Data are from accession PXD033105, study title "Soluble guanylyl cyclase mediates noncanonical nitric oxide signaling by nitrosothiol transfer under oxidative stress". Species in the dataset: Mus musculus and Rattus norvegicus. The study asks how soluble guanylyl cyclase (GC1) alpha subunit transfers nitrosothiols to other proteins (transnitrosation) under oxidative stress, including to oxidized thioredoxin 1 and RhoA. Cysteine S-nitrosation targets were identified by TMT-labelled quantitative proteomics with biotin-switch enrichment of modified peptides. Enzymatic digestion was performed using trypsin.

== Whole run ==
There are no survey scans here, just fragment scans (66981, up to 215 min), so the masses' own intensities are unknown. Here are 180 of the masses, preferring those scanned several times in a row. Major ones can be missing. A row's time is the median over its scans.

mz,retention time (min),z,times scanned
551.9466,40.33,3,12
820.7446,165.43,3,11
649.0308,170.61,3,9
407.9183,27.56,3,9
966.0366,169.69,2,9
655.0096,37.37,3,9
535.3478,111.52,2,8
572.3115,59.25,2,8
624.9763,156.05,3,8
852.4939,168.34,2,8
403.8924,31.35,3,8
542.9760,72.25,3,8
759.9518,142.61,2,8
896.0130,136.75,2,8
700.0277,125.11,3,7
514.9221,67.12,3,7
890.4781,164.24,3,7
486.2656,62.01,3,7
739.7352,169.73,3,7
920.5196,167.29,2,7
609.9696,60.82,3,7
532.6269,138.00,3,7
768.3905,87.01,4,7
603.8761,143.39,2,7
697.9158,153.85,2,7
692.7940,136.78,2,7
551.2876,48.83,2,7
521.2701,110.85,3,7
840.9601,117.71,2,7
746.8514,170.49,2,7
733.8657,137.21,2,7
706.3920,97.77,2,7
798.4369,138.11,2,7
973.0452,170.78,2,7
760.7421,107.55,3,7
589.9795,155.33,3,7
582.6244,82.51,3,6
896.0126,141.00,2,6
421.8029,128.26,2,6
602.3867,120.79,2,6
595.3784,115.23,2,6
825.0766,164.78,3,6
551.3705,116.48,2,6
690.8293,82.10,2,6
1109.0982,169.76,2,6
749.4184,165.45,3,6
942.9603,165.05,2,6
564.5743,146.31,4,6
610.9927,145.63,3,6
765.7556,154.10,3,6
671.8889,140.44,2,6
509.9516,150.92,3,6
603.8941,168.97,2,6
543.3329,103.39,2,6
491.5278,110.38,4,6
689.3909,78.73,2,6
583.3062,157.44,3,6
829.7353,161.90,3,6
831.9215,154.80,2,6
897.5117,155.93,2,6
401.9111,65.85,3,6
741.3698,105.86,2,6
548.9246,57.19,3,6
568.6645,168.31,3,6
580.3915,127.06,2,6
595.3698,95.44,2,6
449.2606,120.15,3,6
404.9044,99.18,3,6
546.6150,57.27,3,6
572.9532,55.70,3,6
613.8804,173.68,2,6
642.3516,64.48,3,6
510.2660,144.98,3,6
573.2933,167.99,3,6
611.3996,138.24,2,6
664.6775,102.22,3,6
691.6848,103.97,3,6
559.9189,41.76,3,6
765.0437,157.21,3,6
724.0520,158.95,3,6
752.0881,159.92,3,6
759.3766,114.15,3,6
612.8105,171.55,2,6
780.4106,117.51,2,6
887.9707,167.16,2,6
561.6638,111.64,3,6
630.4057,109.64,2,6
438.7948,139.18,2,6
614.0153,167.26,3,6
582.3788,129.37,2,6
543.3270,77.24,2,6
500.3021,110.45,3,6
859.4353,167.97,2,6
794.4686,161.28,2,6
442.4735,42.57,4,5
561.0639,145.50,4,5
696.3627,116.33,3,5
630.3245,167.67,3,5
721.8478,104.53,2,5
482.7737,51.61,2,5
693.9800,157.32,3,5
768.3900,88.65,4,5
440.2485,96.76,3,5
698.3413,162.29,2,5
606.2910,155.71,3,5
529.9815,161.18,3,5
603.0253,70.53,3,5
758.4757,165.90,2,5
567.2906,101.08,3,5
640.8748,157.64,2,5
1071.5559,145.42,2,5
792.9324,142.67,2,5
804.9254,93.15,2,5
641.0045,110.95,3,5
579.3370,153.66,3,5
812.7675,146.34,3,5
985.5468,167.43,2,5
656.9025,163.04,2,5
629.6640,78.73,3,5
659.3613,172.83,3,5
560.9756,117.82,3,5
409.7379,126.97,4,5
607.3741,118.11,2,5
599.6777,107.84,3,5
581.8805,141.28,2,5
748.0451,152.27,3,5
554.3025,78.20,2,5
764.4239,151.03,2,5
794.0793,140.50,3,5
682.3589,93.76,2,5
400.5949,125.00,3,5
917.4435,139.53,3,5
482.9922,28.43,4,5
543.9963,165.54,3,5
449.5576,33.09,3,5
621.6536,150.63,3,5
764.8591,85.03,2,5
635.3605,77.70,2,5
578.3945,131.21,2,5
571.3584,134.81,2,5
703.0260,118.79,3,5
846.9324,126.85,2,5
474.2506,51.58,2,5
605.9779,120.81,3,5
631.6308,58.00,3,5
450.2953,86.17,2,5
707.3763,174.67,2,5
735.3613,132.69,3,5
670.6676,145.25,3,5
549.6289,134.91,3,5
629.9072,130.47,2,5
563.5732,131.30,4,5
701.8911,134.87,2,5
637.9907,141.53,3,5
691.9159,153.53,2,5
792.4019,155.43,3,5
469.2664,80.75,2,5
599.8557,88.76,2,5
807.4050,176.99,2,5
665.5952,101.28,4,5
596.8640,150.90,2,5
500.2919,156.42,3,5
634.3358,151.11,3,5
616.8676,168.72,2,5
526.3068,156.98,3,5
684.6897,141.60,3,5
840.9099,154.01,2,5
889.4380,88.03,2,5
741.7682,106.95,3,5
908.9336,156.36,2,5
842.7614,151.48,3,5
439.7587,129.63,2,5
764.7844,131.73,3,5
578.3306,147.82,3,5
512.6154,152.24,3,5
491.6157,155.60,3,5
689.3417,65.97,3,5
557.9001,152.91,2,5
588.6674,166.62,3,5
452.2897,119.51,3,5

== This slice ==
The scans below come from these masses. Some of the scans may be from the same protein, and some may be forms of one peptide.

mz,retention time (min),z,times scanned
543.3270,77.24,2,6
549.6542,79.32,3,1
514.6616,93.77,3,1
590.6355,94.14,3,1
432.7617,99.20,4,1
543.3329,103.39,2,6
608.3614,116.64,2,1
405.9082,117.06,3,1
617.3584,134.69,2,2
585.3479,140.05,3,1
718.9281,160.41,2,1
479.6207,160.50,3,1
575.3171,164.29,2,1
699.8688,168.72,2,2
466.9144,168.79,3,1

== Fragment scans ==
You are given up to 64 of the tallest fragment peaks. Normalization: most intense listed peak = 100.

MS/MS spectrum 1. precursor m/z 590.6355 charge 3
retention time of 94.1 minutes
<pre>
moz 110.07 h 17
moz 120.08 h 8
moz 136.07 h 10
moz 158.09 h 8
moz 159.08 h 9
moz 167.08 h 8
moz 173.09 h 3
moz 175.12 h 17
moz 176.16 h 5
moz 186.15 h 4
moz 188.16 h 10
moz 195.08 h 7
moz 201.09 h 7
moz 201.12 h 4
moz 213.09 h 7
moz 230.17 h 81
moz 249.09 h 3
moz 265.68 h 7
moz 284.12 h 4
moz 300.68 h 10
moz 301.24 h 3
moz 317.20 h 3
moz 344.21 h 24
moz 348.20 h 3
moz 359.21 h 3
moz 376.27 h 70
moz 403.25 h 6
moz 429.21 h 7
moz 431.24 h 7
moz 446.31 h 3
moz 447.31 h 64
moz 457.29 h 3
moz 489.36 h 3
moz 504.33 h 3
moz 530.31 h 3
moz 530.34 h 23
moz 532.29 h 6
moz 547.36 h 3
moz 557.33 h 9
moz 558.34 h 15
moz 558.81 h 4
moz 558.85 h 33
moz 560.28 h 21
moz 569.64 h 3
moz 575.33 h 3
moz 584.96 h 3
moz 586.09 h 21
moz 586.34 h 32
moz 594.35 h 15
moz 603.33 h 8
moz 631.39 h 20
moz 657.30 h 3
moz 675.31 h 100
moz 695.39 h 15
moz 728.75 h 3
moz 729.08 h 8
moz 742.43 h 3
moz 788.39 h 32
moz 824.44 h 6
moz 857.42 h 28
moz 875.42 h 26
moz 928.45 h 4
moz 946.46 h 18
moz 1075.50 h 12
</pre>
Peaks accounted for:
y1 +K(+229.16) 376.27
y2 +A 447.31
y3 +M(+15.99) 594.35
y4 +T 695.39
y4++ 348.20
y5 +E 824.44
b1 +(+229.16)-N 344.21
b2 +S 431.24
b3 +E 560.28
b4 +D 675.31
b5 +L 788.39
b6 +S 875.42
b7 +A 946.46
b8 +E 1075.50
y3-CH4SO 530.34
y4-CH4SO 631.39
b4-H2O 657.30
b6-H2O 857.42
b7-H2O 928.45
a2 403.25
a3 532.29
int SA 159.08
int AE-CO 173.09
int AE 201.09
int LS 201.12
int TM(+15.99) 249.09
whole tag 230.17
Candidate: (+229.16)-NSEDLSAETM(+15.99)AK(+229.16) (near certain)
Source protein: Protein phosphatase methylesterase 1 (Ppme1, Q4FZT2, Rattus norvegicus)

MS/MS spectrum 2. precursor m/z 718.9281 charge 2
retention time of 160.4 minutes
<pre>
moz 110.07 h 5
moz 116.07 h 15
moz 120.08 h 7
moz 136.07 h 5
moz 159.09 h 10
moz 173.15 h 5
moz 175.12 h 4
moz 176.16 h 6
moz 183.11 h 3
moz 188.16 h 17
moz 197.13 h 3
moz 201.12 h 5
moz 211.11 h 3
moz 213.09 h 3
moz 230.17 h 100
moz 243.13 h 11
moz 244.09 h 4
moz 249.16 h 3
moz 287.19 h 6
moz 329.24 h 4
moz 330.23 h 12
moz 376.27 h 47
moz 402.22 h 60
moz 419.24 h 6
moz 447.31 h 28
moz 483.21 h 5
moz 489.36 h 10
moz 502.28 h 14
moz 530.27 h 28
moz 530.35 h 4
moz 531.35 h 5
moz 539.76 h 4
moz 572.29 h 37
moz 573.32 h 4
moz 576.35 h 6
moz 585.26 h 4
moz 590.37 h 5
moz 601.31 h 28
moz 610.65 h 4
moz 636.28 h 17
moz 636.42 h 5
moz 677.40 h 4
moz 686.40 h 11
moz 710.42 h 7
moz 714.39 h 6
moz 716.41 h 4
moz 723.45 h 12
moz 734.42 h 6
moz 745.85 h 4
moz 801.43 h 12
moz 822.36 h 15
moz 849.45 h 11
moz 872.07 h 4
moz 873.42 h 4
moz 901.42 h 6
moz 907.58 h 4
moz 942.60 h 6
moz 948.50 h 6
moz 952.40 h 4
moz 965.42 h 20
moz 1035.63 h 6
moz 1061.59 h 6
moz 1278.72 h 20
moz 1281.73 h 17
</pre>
Peaks accounted for:
y1 +K(+229.16) 376.27
y2 +L 489.36
y3 +F 636.42
y4 +S 723.45
y6 +AL 907.58
y7 +Q 1035.63
b1 +(+229.16)-G 287.19
b2 +D 402.22
b3 +Q 530.27
b4 +A 601.31
b5 +L 714.39
b6 +S 801.43
b7 +F 948.50
a3 502.28
a5 686.40
parent-NH3++ 710.42
immonium F 120.08
whole tag 230.17
Candidate: (+229.16)-GDQALSFLK(+229.16) (near certain)
Source protein: ADP/ATP translocase 1 (Slc25a4, Q05962, Rattus norvegicus)

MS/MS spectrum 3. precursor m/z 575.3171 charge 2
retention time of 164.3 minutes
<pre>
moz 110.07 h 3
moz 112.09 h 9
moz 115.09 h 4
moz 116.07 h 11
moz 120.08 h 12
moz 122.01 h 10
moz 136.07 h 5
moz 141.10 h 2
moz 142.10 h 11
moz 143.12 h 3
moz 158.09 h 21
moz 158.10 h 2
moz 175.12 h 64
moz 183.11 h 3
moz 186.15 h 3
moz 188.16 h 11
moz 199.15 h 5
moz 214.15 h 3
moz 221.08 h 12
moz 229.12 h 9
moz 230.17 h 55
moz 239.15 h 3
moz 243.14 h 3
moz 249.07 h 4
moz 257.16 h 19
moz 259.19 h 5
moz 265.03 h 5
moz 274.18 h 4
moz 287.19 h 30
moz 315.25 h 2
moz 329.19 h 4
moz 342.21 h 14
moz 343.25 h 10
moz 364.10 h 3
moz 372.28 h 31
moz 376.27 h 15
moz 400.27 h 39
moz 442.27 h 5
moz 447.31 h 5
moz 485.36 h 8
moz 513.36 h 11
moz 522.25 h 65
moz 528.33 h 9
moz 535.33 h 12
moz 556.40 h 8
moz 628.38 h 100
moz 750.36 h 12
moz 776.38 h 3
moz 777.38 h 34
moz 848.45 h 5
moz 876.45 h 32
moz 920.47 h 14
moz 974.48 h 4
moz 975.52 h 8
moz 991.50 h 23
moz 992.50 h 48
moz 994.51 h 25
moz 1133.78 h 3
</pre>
Peaks accounted for:
y1 +R 175.12
y2 +V 274.18
y4 +C(+45.99)V 522.25
y6 +ID 750.36
b1 +(+229.16)-G 287.19
b2 +I 400.27
b3 +I 513.36
b4 +D 628.38
b5 +C(+45.99) 777.38
b6 +V 876.45
b7 +V 975.52
y1-NH3 158.09
y2-NH3 257.16
a1 259.19
a2 372.28
a3 485.36
a6 848.45
int C(+45.99)V-CO 221.08
int ID 229.12
int C(+45.99)V 249.07
int DC(+45.99) 265.03
int DC(+45.99)V 364.10
immonium R-NH3 112.09
whole tag 230.17
Candidate: (+229.16)-GIIDC(+45.99)VVR (near certain)
Source protein: ADP/ATP translocase 1 (Slc25a4, Q05962, Rattus norvegicus) (or a close relative)

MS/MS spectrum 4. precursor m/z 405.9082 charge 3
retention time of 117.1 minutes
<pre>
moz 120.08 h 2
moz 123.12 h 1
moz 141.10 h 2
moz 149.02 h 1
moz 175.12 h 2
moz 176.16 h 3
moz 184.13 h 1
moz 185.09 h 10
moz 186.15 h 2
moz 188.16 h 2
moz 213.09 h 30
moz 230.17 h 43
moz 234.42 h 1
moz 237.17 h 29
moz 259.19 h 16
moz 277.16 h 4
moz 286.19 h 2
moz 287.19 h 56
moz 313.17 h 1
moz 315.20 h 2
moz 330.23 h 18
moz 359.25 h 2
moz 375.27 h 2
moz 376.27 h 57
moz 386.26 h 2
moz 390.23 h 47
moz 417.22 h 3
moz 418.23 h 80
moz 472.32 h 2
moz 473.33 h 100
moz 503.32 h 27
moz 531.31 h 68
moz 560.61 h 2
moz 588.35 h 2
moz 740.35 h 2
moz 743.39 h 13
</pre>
Peaks accounted for:
y1 +K(+229.16) 376.27
y2 +P 473.33
y2++ 237.17
y3 +D 588.35
b1 +(+229.16)-G 287.19
b2 +M 418.23
b3 +L 531.31
b5 +PD 743.39
y1-NH3 359.25
a1 259.19
a2 390.23
a3 503.32
int PD-CO 185.09
int PD 213.09
whole tag 230.17
Candidate: (+229.16)-GMLPDPK(+229.16) (near certain)
Source protein: ADP/ATP translocase 1 (Slc25a4, Q05962, Rattus norvegicus) (or a close relative)

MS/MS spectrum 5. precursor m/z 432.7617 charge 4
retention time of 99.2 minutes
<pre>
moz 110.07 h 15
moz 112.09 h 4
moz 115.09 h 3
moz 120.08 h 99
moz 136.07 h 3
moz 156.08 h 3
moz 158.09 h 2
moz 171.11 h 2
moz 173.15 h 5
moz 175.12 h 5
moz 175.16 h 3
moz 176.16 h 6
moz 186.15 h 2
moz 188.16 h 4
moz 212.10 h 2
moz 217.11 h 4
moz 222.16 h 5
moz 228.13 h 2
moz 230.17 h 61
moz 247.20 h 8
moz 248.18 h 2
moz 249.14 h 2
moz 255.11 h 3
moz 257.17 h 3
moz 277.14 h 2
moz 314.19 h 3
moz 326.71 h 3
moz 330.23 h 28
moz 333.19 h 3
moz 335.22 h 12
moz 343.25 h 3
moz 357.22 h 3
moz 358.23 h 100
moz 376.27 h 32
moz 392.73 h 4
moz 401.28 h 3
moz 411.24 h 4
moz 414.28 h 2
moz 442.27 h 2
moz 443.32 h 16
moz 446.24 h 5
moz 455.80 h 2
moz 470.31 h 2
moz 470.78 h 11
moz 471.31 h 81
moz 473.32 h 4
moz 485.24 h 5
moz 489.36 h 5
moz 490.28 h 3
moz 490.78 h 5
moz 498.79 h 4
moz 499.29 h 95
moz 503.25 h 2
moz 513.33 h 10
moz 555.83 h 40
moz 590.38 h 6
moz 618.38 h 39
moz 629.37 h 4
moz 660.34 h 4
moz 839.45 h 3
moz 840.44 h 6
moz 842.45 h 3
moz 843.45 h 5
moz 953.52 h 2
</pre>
Peaks accounted for:
y1 +K(+229.16) 376.27
y2 +H 513.33
y2++ 257.17
y3++ +R 335.22
y4++ +D 392.73
y5++ +V 442.27
y6++ +G 470.78
y6+++ 314.19
y7++ +G 499.29
y7+++ 333.19
y8++ +L 555.83
y9++ +F 629.37
b1 +(+229.16)-Q 358.23
b2 +I 471.31
b3 +F 618.38
y3-NH3++ 326.71
y7-H2O++ 490.28
y7-NH3++ 490.78
a1 330.23
a2 443.32
a3 590.38
int LG 171.11
int LGG 228.13
immonium H 110.07
immonium R-NH3 112.09
immonium F 120.08
whole tag 230.17
Candidate: (+229.16)-QIFLGGVDRHK(+229.16) (near certain)
Source protein: ADP/ATP translocase 1 (Slc25a4, Q05962, Rattus norvegicus)

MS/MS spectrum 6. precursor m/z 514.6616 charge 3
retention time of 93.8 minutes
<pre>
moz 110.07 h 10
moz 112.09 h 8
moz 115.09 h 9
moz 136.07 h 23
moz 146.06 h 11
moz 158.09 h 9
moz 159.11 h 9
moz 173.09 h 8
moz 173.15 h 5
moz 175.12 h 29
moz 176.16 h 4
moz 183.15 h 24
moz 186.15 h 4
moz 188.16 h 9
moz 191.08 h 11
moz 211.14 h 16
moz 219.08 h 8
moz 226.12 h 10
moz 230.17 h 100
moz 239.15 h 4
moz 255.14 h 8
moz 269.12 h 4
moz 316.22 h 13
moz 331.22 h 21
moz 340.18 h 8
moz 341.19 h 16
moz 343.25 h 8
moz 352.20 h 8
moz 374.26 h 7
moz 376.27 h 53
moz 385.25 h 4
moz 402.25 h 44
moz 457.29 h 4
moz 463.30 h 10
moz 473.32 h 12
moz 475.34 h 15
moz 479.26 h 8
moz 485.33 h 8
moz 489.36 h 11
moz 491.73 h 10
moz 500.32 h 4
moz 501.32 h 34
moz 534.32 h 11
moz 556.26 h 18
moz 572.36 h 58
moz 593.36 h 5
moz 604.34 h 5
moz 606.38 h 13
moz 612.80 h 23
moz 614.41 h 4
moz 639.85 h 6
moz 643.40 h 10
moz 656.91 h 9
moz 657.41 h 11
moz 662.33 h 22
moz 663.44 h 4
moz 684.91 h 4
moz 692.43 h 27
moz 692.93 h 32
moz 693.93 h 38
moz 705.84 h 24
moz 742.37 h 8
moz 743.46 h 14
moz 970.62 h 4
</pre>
Peaks accounted for:
y1 +K(+229.16) 376.27
y2 +V 475.34
y3++ +R 316.22
y6 +PIE 970.62
y9++ +AVA 606.38
b1 +(+229.16)-T 331.22
b2 +A 402.25
b3 +V 501.32
b4 +A 572.36
b8++ 534.32
y3-NH3 614.41
y4-NH3 743.46
a2 374.26
a3 473.32
int PIE 340.18
immonium R-NH3 112.09
whole tag 230.17
Candidate: (+229.16)-TAVAPIERVK(+229.16) (near certain)
Source protein: ADP/ATP translocase 1 (Slc25a4, Q05962, Rattus norvegicus) (or a close relative)

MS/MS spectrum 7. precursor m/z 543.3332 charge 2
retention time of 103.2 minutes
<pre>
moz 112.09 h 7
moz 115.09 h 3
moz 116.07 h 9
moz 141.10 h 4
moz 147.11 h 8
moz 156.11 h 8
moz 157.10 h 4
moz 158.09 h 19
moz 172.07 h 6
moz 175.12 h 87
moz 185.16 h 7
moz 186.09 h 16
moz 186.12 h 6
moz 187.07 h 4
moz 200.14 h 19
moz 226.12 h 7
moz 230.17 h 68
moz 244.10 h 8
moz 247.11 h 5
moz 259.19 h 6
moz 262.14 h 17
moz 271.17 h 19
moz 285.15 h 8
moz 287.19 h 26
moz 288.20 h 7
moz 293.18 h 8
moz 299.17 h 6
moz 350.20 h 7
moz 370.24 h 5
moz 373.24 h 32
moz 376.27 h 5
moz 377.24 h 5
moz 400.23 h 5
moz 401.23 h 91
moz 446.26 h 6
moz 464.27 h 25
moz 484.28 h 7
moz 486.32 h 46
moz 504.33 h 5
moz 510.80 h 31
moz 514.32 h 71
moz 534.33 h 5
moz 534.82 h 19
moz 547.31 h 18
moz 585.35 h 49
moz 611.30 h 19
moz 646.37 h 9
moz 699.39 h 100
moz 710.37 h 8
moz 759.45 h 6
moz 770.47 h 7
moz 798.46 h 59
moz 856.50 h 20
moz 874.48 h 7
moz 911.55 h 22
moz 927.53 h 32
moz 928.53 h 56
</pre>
Peaks accounted for:
y1 +R 175.12
y2 +I 288.20
b1 +(+229.16)-G 287.19
b2 +N 401.23
b3 +L 514.32
b4 +A 585.35
b5 +N 699.39
b6 +V 798.46
b7 +I 911.55
y1-NH3 158.09
y2-NH3 271.17
y3-NH3 370.24
y4-NH3 484.28
a1 259.19
a2 373.24
a3 486.32
a6 770.47
parent-H2O++ 534.33
parent-NH3++ 534.82
int AN 186.09
int ANV 285.15
int NLA 299.17
immonium R-NH3 112.09
whole tag 230.17
Candidate: (+229.16)-GNLANVIR (near certain)
Source protein: ADP/ATP translocase 1 (Slc25a4, Q05962, Rattus norvegicus) (or a close relative)

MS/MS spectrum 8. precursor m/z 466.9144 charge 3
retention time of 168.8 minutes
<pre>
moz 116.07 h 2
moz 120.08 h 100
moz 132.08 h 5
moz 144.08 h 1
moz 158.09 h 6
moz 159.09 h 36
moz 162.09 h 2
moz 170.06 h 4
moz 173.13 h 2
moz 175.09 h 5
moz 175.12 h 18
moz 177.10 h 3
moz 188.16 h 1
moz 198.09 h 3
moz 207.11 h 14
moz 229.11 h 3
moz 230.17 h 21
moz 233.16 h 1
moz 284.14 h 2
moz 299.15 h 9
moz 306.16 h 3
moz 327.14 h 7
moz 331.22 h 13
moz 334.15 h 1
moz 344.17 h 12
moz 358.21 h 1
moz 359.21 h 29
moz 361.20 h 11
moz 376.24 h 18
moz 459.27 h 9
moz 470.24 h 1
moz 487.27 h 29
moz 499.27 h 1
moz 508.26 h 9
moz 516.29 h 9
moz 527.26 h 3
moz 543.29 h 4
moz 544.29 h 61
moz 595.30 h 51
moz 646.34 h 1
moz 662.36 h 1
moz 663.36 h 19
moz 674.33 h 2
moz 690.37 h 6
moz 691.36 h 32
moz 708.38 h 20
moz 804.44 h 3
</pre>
Peaks accounted for:
y1 +R 175.12
y2 +W 361.20
y3 +F 508.26
y4 +S 595.30
y5 +L 708.38
b1 +(+229.16)-E 359.21
b2 +Q 487.27
b3 +G 544.29
b4 +F 691.36
b5 +L 804.44
y1-NH3 158.09
y2-NH3 344.17
y5-H2O 690.37
b2-NH3 470.24
b3-NH3 527.26
b4-NH3 674.33
a1 331.22
a2 459.27
a3 516.29
a4 663.36
int FW-CO 306.16
int FW 334.15
immonium F 120.08
immonium W 159.09
whole tag 230.17
Candidate: (+229.16)-EQGFLSFWR (near certain)
Source protein: ADP/ATP translocase 1 (Slc25a4, Q05962, Rattus norvegicus)

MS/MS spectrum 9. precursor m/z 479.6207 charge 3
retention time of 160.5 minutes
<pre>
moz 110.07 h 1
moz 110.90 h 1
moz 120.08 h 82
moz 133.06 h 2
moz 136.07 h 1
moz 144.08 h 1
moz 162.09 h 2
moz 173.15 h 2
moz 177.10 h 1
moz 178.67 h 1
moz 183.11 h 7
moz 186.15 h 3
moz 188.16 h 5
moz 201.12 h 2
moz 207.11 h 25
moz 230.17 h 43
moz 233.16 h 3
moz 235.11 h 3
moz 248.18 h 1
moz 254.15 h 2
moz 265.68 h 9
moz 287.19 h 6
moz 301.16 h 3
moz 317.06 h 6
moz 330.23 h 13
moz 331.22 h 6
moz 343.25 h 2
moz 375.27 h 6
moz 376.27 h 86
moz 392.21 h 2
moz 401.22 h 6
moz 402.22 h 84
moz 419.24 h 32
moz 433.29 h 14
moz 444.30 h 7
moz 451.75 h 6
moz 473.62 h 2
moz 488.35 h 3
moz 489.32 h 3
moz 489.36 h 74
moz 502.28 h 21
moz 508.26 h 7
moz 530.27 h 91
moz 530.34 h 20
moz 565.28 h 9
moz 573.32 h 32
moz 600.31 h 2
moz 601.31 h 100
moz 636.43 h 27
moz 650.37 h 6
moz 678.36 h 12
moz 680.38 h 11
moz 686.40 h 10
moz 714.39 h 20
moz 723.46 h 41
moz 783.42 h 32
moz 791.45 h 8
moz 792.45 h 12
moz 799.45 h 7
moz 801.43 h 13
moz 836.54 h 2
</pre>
The same neutral mass as scan 2, in a different charge state and at about the same time. The peaks in common include that scan's b3, b4, b5, b6, y1, y2, y3 and y4.
Peaks accounted for:
y1 +K(+229.16) 376.27
y2 +L 489.36
y3 +F 636.43
y4 +S 723.46
y5 +L 836.54
b1 +(+229.16)-G 287.19
b2 +D 402.22
b3 +Q 530.27
b4 +A 601.31
b5 +L 714.39
b6 +S 801.43
b6-H2O 783.42
a3 502.28
a4 573.32
a5 686.40
parent-H2O+++ 473.62
int LS-H2O 183.11
int LS 201.12
int SF-CO 207.11
int SF 235.11
immonium F 120.08
whole tag 230.17
Candidate: (+229.16)-GDQALSFLK(+229.16) (near certain)
Source protein: ADP/ATP translocase 1 (Slc25a4, Q05962, Rattus norvegicus)
Looks chimeric with: (+229.16)-YDGIILPGK(+229.16)/3 at m/z 478.63, with y2 433.29, b2 508.26, y3 530.34, b3 565.28, b4 678.36, b5 791.45

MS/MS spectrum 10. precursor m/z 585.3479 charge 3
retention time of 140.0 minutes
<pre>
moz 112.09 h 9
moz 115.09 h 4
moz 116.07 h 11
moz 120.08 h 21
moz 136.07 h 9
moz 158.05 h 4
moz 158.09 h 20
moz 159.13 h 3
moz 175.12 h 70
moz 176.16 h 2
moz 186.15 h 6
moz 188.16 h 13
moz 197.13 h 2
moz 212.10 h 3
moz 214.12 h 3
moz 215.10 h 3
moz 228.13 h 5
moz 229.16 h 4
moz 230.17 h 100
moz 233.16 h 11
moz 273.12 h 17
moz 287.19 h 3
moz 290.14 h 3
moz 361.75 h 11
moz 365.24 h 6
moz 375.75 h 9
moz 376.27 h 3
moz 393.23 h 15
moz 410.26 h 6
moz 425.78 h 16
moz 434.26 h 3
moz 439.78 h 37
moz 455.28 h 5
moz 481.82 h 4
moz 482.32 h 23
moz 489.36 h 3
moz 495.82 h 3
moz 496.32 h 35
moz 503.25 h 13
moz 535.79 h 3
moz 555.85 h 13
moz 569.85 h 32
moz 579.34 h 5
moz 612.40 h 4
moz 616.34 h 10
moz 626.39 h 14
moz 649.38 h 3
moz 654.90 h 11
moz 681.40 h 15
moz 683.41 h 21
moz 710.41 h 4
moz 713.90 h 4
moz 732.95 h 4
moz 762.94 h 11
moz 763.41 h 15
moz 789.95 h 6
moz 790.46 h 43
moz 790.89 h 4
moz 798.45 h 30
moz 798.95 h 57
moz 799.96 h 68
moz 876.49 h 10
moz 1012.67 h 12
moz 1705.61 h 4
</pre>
Peaks accounted for:
y1 +R 175.12
y2 +D 290.14
y5 +GGV 503.25
y6 +L 616.34
y7 +F 763.41
y8 +I 876.49
y10++ +K(+229.16)Q 681.40
b1 +(+229.16)-Y 393.23
b2++ +K(+229.16) 375.75
b3++ +Q 439.78
b4++ +I 496.32
b5++ +F 569.85
b6++ +L 626.39
b7++ +G 654.90
b8++ +G 683.41
b9++ +V 732.95
b10++ +D 790.46
y1-NH3 158.09
y2-NH3 273.12
a1 365.24
parent-H2O+++ 579.34
int GGV 214.12
int VD 215.10
int LGG 228.13
immonium R-NH3 112.09
immonium F 120.08
immonium Y 136.07
whole tag 230.17
Candidate: (+229.16)-YK(+229.16)QIFLGGVDR (near certain)
Source protein: ADP/ATP translocase 1 (Slc25a4, Q05962, Rattus norvegicus)

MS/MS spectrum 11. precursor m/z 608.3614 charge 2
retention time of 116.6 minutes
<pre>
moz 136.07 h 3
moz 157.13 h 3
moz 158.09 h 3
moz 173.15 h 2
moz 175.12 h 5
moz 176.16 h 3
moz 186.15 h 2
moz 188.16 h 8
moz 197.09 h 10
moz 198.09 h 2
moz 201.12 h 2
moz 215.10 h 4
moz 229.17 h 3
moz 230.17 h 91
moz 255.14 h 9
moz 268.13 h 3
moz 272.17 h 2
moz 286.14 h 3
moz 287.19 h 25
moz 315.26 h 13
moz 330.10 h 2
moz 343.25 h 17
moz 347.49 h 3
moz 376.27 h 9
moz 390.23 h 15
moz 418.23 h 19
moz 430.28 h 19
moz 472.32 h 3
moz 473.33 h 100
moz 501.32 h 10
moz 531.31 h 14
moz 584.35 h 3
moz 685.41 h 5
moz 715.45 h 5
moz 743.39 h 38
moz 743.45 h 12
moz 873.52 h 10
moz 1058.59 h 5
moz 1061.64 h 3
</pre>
The same neutral mass as scan 4, at another charge and at about the same time. Shared peaks include that scan's b1, b2, b3, b5, y1 and y2.
Peaks accounted for:
y1 +K(+229.16) 376.27
y2 +P 473.33
y4 +PD 685.41
b1 +(+229.16)-G 287.19
b2 +M 418.23
b3 +L 531.31
b5 +PD 743.39
a2 390.23
whole tag 230.17
Candidate: (+229.16)-GMLPDPK(+229.16) (very likely)
Source protein: ADP/ATP translocase 1 (Slc25a4, Q05962, Rattus norvegicus) (or a close relative)

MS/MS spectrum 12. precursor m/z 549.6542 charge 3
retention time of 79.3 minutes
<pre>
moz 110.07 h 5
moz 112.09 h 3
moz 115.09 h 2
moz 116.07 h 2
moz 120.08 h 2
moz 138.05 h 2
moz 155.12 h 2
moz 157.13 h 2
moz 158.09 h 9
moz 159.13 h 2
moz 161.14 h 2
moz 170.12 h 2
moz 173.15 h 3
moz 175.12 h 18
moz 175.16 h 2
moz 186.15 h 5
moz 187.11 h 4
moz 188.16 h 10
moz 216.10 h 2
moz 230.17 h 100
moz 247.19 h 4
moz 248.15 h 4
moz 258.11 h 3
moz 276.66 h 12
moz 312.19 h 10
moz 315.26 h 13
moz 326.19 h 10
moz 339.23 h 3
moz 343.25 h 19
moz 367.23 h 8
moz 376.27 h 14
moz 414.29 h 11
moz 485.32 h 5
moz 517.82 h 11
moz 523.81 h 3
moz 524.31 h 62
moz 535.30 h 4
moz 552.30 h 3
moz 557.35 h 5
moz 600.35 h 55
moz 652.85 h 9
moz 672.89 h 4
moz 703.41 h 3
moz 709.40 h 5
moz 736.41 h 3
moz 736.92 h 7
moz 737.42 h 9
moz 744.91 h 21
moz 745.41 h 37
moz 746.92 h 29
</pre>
Peaks accounted for:
y1 +R 175.12
y8++ 524.31
y11++ +AAD 652.85
b1 +(+229.16)-L 343.25
b2 +A 414.29
b3 +A 485.32
b4 +D 600.35
b7++ +VGK(+229.16) 557.35
b10++ +GSS 672.89
b11++ +Q 736.92
y1-NH3 158.09
a1 315.26
int AAD 258.11
immonium R-NH3 112.09
whole tag 230.17
b11++ iso1 737.42
Candidate: (+229.16)-LAADVGK(+229.16)GSSQR (near certain)
Source protein: ADP/ATP translocase 1 (Slc25a4, Q05962, Rattus norvegicus)

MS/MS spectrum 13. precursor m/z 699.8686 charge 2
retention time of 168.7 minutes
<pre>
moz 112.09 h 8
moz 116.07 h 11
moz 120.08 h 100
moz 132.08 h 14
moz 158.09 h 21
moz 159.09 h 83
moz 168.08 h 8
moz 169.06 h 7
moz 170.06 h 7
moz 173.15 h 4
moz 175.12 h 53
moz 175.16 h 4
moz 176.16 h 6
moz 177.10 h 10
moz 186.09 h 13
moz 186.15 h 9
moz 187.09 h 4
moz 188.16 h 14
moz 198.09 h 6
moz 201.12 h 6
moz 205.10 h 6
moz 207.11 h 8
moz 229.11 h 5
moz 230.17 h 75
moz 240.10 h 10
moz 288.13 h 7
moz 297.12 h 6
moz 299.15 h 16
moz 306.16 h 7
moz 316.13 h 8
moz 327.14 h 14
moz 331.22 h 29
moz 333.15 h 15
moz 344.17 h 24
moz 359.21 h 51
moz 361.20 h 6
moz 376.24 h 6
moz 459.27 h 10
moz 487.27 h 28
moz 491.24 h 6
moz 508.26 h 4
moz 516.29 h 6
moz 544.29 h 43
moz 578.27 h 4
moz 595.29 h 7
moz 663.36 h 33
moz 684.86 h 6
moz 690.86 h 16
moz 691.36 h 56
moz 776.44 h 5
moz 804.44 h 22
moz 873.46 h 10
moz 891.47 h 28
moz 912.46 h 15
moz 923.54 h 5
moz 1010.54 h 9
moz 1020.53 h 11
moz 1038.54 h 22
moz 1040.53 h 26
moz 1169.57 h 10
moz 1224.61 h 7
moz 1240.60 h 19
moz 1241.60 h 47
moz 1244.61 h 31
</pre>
The same neutral mass as scan 8, in a different charge state and at about the same time. The peaks in common include that scan's b2, b3, b4, b5, y1, y2, y3 and y4.
Peaks accounted for:
y1 +R 175.12
y2 +W 361.20
y3 +F 508.26
y4 +S 595.29
y7 +GFL 912.46
y8 +Q 1040.53
b1 +(+229.16)-E 359.21
b2 +Q 487.27
b3 +G 544.29
b4 +F 691.36
b5 +L 804.44
b6 +S 891.47
b7 +F 1038.54
b8 +W 1224.61
y1-NH3 158.09
y2-NH3 344.17
y3-NH3 491.24
y4-NH3 578.27
b6-H2O 873.46
b7-H2O 1020.53
a1 331.22
a2 459.27
a3 516.29
a4 663.36
a5 776.44
a7 1010.54
parent-H2O++ 690.86
int GF-CO 177.10
int QG 186.09
int LS 201.12
int GF 205.10
int QGF 333.15
immonium R-NH3 112.09
immonium F 120.08
immonium W 159.09
whole tag 230.17
Candidate: (+229.16)-EQGFLSFWR (near certain)
Source protein: ADP/ATP translocase 1 (Slc25a4, Q05962, Rattus norvegicus)

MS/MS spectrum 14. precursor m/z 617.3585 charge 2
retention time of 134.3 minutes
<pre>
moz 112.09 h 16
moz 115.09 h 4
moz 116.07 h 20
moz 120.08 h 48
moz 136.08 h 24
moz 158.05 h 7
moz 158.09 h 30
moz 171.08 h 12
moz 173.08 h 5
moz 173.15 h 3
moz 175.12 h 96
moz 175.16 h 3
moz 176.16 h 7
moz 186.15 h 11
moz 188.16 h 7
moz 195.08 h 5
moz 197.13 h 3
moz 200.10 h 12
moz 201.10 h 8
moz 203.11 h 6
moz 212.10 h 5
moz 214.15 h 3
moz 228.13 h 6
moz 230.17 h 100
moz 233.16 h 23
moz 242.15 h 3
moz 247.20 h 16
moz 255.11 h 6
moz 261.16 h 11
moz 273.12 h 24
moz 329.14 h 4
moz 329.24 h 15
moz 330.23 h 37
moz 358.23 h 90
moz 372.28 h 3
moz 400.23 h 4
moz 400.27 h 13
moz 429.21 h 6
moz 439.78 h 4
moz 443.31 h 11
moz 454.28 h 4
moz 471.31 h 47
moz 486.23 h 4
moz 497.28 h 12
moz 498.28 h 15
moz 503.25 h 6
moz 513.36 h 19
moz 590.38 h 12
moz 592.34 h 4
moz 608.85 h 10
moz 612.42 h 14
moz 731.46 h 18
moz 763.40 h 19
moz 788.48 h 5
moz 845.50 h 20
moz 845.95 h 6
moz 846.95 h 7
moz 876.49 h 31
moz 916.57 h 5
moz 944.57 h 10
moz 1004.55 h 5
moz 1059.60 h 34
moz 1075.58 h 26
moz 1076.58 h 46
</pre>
Relative to scan 10, the neutral mass is about 520.32 Da lighter. The peaks in common include that scan's y1, y5, y7 and y8.
Peaks accounted for:
y1 +R 175.12
y5 503.25
y7 +FL 763.40
y8 +I 876.49
b1 +(+229.16)-Q 358.23
b2 +I 471.31
b4 +FL 731.46
b5 +G 788.48
b6 +G 845.50
b7 +V 944.57
b8 +D 1059.60
y1-NH3 158.09
y2-NH3 273.12
y4-NH3 429.21
y5-NH3 486.23
b2-NH3 454.28
a1 330.23
a2 443.31
a3 590.38
parent-NH3++ 608.85
int LGG 228.13
int IF-CO 233.16
int IF 261.16
int GGVD 329.14
immonium R-NH3 112.09
immonium F 120.08
whole tag 230.17
Candidate: (+229.16)-QIFLGGVDR (near certain)
Source protein: ADP/ATP translocase 1 (Slc25a4, Q05962, Rattus norvegicus)
Looks chimeric with: (+229.16)-VALVYGQM(+15.99)NEPPGAR/3 at m/z 616.32, with y4 400.23, b2 400.27, y5 497.28, b3 513.36, b4 612.42

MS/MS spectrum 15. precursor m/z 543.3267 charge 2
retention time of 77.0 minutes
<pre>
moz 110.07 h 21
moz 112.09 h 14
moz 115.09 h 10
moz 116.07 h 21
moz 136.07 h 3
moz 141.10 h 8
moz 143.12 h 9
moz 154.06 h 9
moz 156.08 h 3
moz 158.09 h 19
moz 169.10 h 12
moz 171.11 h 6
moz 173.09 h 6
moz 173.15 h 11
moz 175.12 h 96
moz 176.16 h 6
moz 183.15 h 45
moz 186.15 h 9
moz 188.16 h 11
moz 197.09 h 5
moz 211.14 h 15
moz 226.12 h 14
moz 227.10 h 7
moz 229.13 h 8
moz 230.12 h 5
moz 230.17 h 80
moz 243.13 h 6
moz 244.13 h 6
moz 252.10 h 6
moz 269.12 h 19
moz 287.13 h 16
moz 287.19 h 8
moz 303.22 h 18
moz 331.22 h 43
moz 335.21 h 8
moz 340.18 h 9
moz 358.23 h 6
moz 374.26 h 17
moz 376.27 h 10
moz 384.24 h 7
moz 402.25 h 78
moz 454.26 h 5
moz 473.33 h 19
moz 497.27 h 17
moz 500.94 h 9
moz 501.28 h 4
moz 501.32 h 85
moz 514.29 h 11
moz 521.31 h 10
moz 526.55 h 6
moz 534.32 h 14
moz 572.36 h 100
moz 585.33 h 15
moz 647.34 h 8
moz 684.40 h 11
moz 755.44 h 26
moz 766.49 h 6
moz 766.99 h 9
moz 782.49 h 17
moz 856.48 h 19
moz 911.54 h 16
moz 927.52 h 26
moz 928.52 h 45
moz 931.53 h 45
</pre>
Against scan 6, the neutral mass is about 456.32 Da lighter. The peaks in common include that scan's b1, b2, b3 and b4. Shifted by that mass: scan 6's y6 to 514.29 (y4 here).
Peaks accounted for:
y1 +R 175.12
y4 +PIE 514.29
y5 +A 585.33
y6 +V 684.40
y7 +A 755.44
b1 +(+229.16)-T 331.22
b2 +A 402.25
b3 +V 501.32
b4 +A 572.36
b6 +PI 782.49
b7 +E 911.54
y1-NH3 158.09
y2-NH3 287.13
y4-NH3 497.27
b2-H2O 384.24
a1 303.22
a2 374.26
a3 473.33
parent-H2O++ 534.32
int AP-CO 141.10
int AV-CO 143.12
int AP 169.10
int AV 171.11
int PI-CO 183.15
int PI 211.14
int IE 243.13
int PIE 340.18
immonium R-NH3 112.09
whole tag 230.17
Candidate: (+229.16)-TAVAPIER (near certain)
Source protein: ADP/ATP translocase 1 (Slc25a4, Q05962, Rattus norvegicus) (or a close relative)

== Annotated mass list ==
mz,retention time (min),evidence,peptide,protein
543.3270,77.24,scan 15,(+229.16)-TAVAPIER,Slc25a4 (or a close relative)
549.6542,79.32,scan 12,(+229.16)-LAADVGK(+229.16)GSSQR,Slc25a4
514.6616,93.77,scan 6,(+229.16)-TAVAPIERVK(+229.16),Slc25a4 (or a close relative)
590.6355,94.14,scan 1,(+229.16)-NSEDLSAETM(+15.99)AK(+229.16),Ppme1
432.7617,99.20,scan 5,(+229.16)-QIFLGGVDRHK(+229.16),Slc25a4
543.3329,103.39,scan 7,(+229.16)-GNLANVIR,Slc25a4 (or a close relative)
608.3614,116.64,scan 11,(+229.16)-GMLPDPK(+229.16),Slc25a4 (or a close relative)
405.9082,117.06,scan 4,(+229.16)-GMLPDPK(+229.16),Slc25a4 (or a close relative)
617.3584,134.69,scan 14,(+229.16)-QIFLGGVDR,Slc25a4
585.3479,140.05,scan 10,(+229.16)-YK(+229.16)QIFLGGVDR,Slc25a4
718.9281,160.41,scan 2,(+229.16)-GDQALSFLK(+229.16),Slc25a4
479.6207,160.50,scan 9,(+229.16)-GDQALSFLK(+229.16),Slc25a4
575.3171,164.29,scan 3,(+229.16)-GIIDC(+45.99)VVR,Slc25a4 (or a close relative)
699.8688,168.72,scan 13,(+229.16)-EQGFLSFWR,Slc25a4
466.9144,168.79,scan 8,(+229.16)-EQGFLSFWR,Slc25a4

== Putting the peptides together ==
- Scans 2, 3, 4, 5, 6, 7, 8, 9, 10, 11, 12, 13, 14 and 15: 11 peptides of ADP/ATP translocase 1 (Slc25a4, Q05962, Rattus norvegicus). These scans cover residues 2-10, 24-33, 53-60, 64-80, 95-107, 141-152 and 200-206 of its 298 residues. 5 of the peptides could also come from a close relative.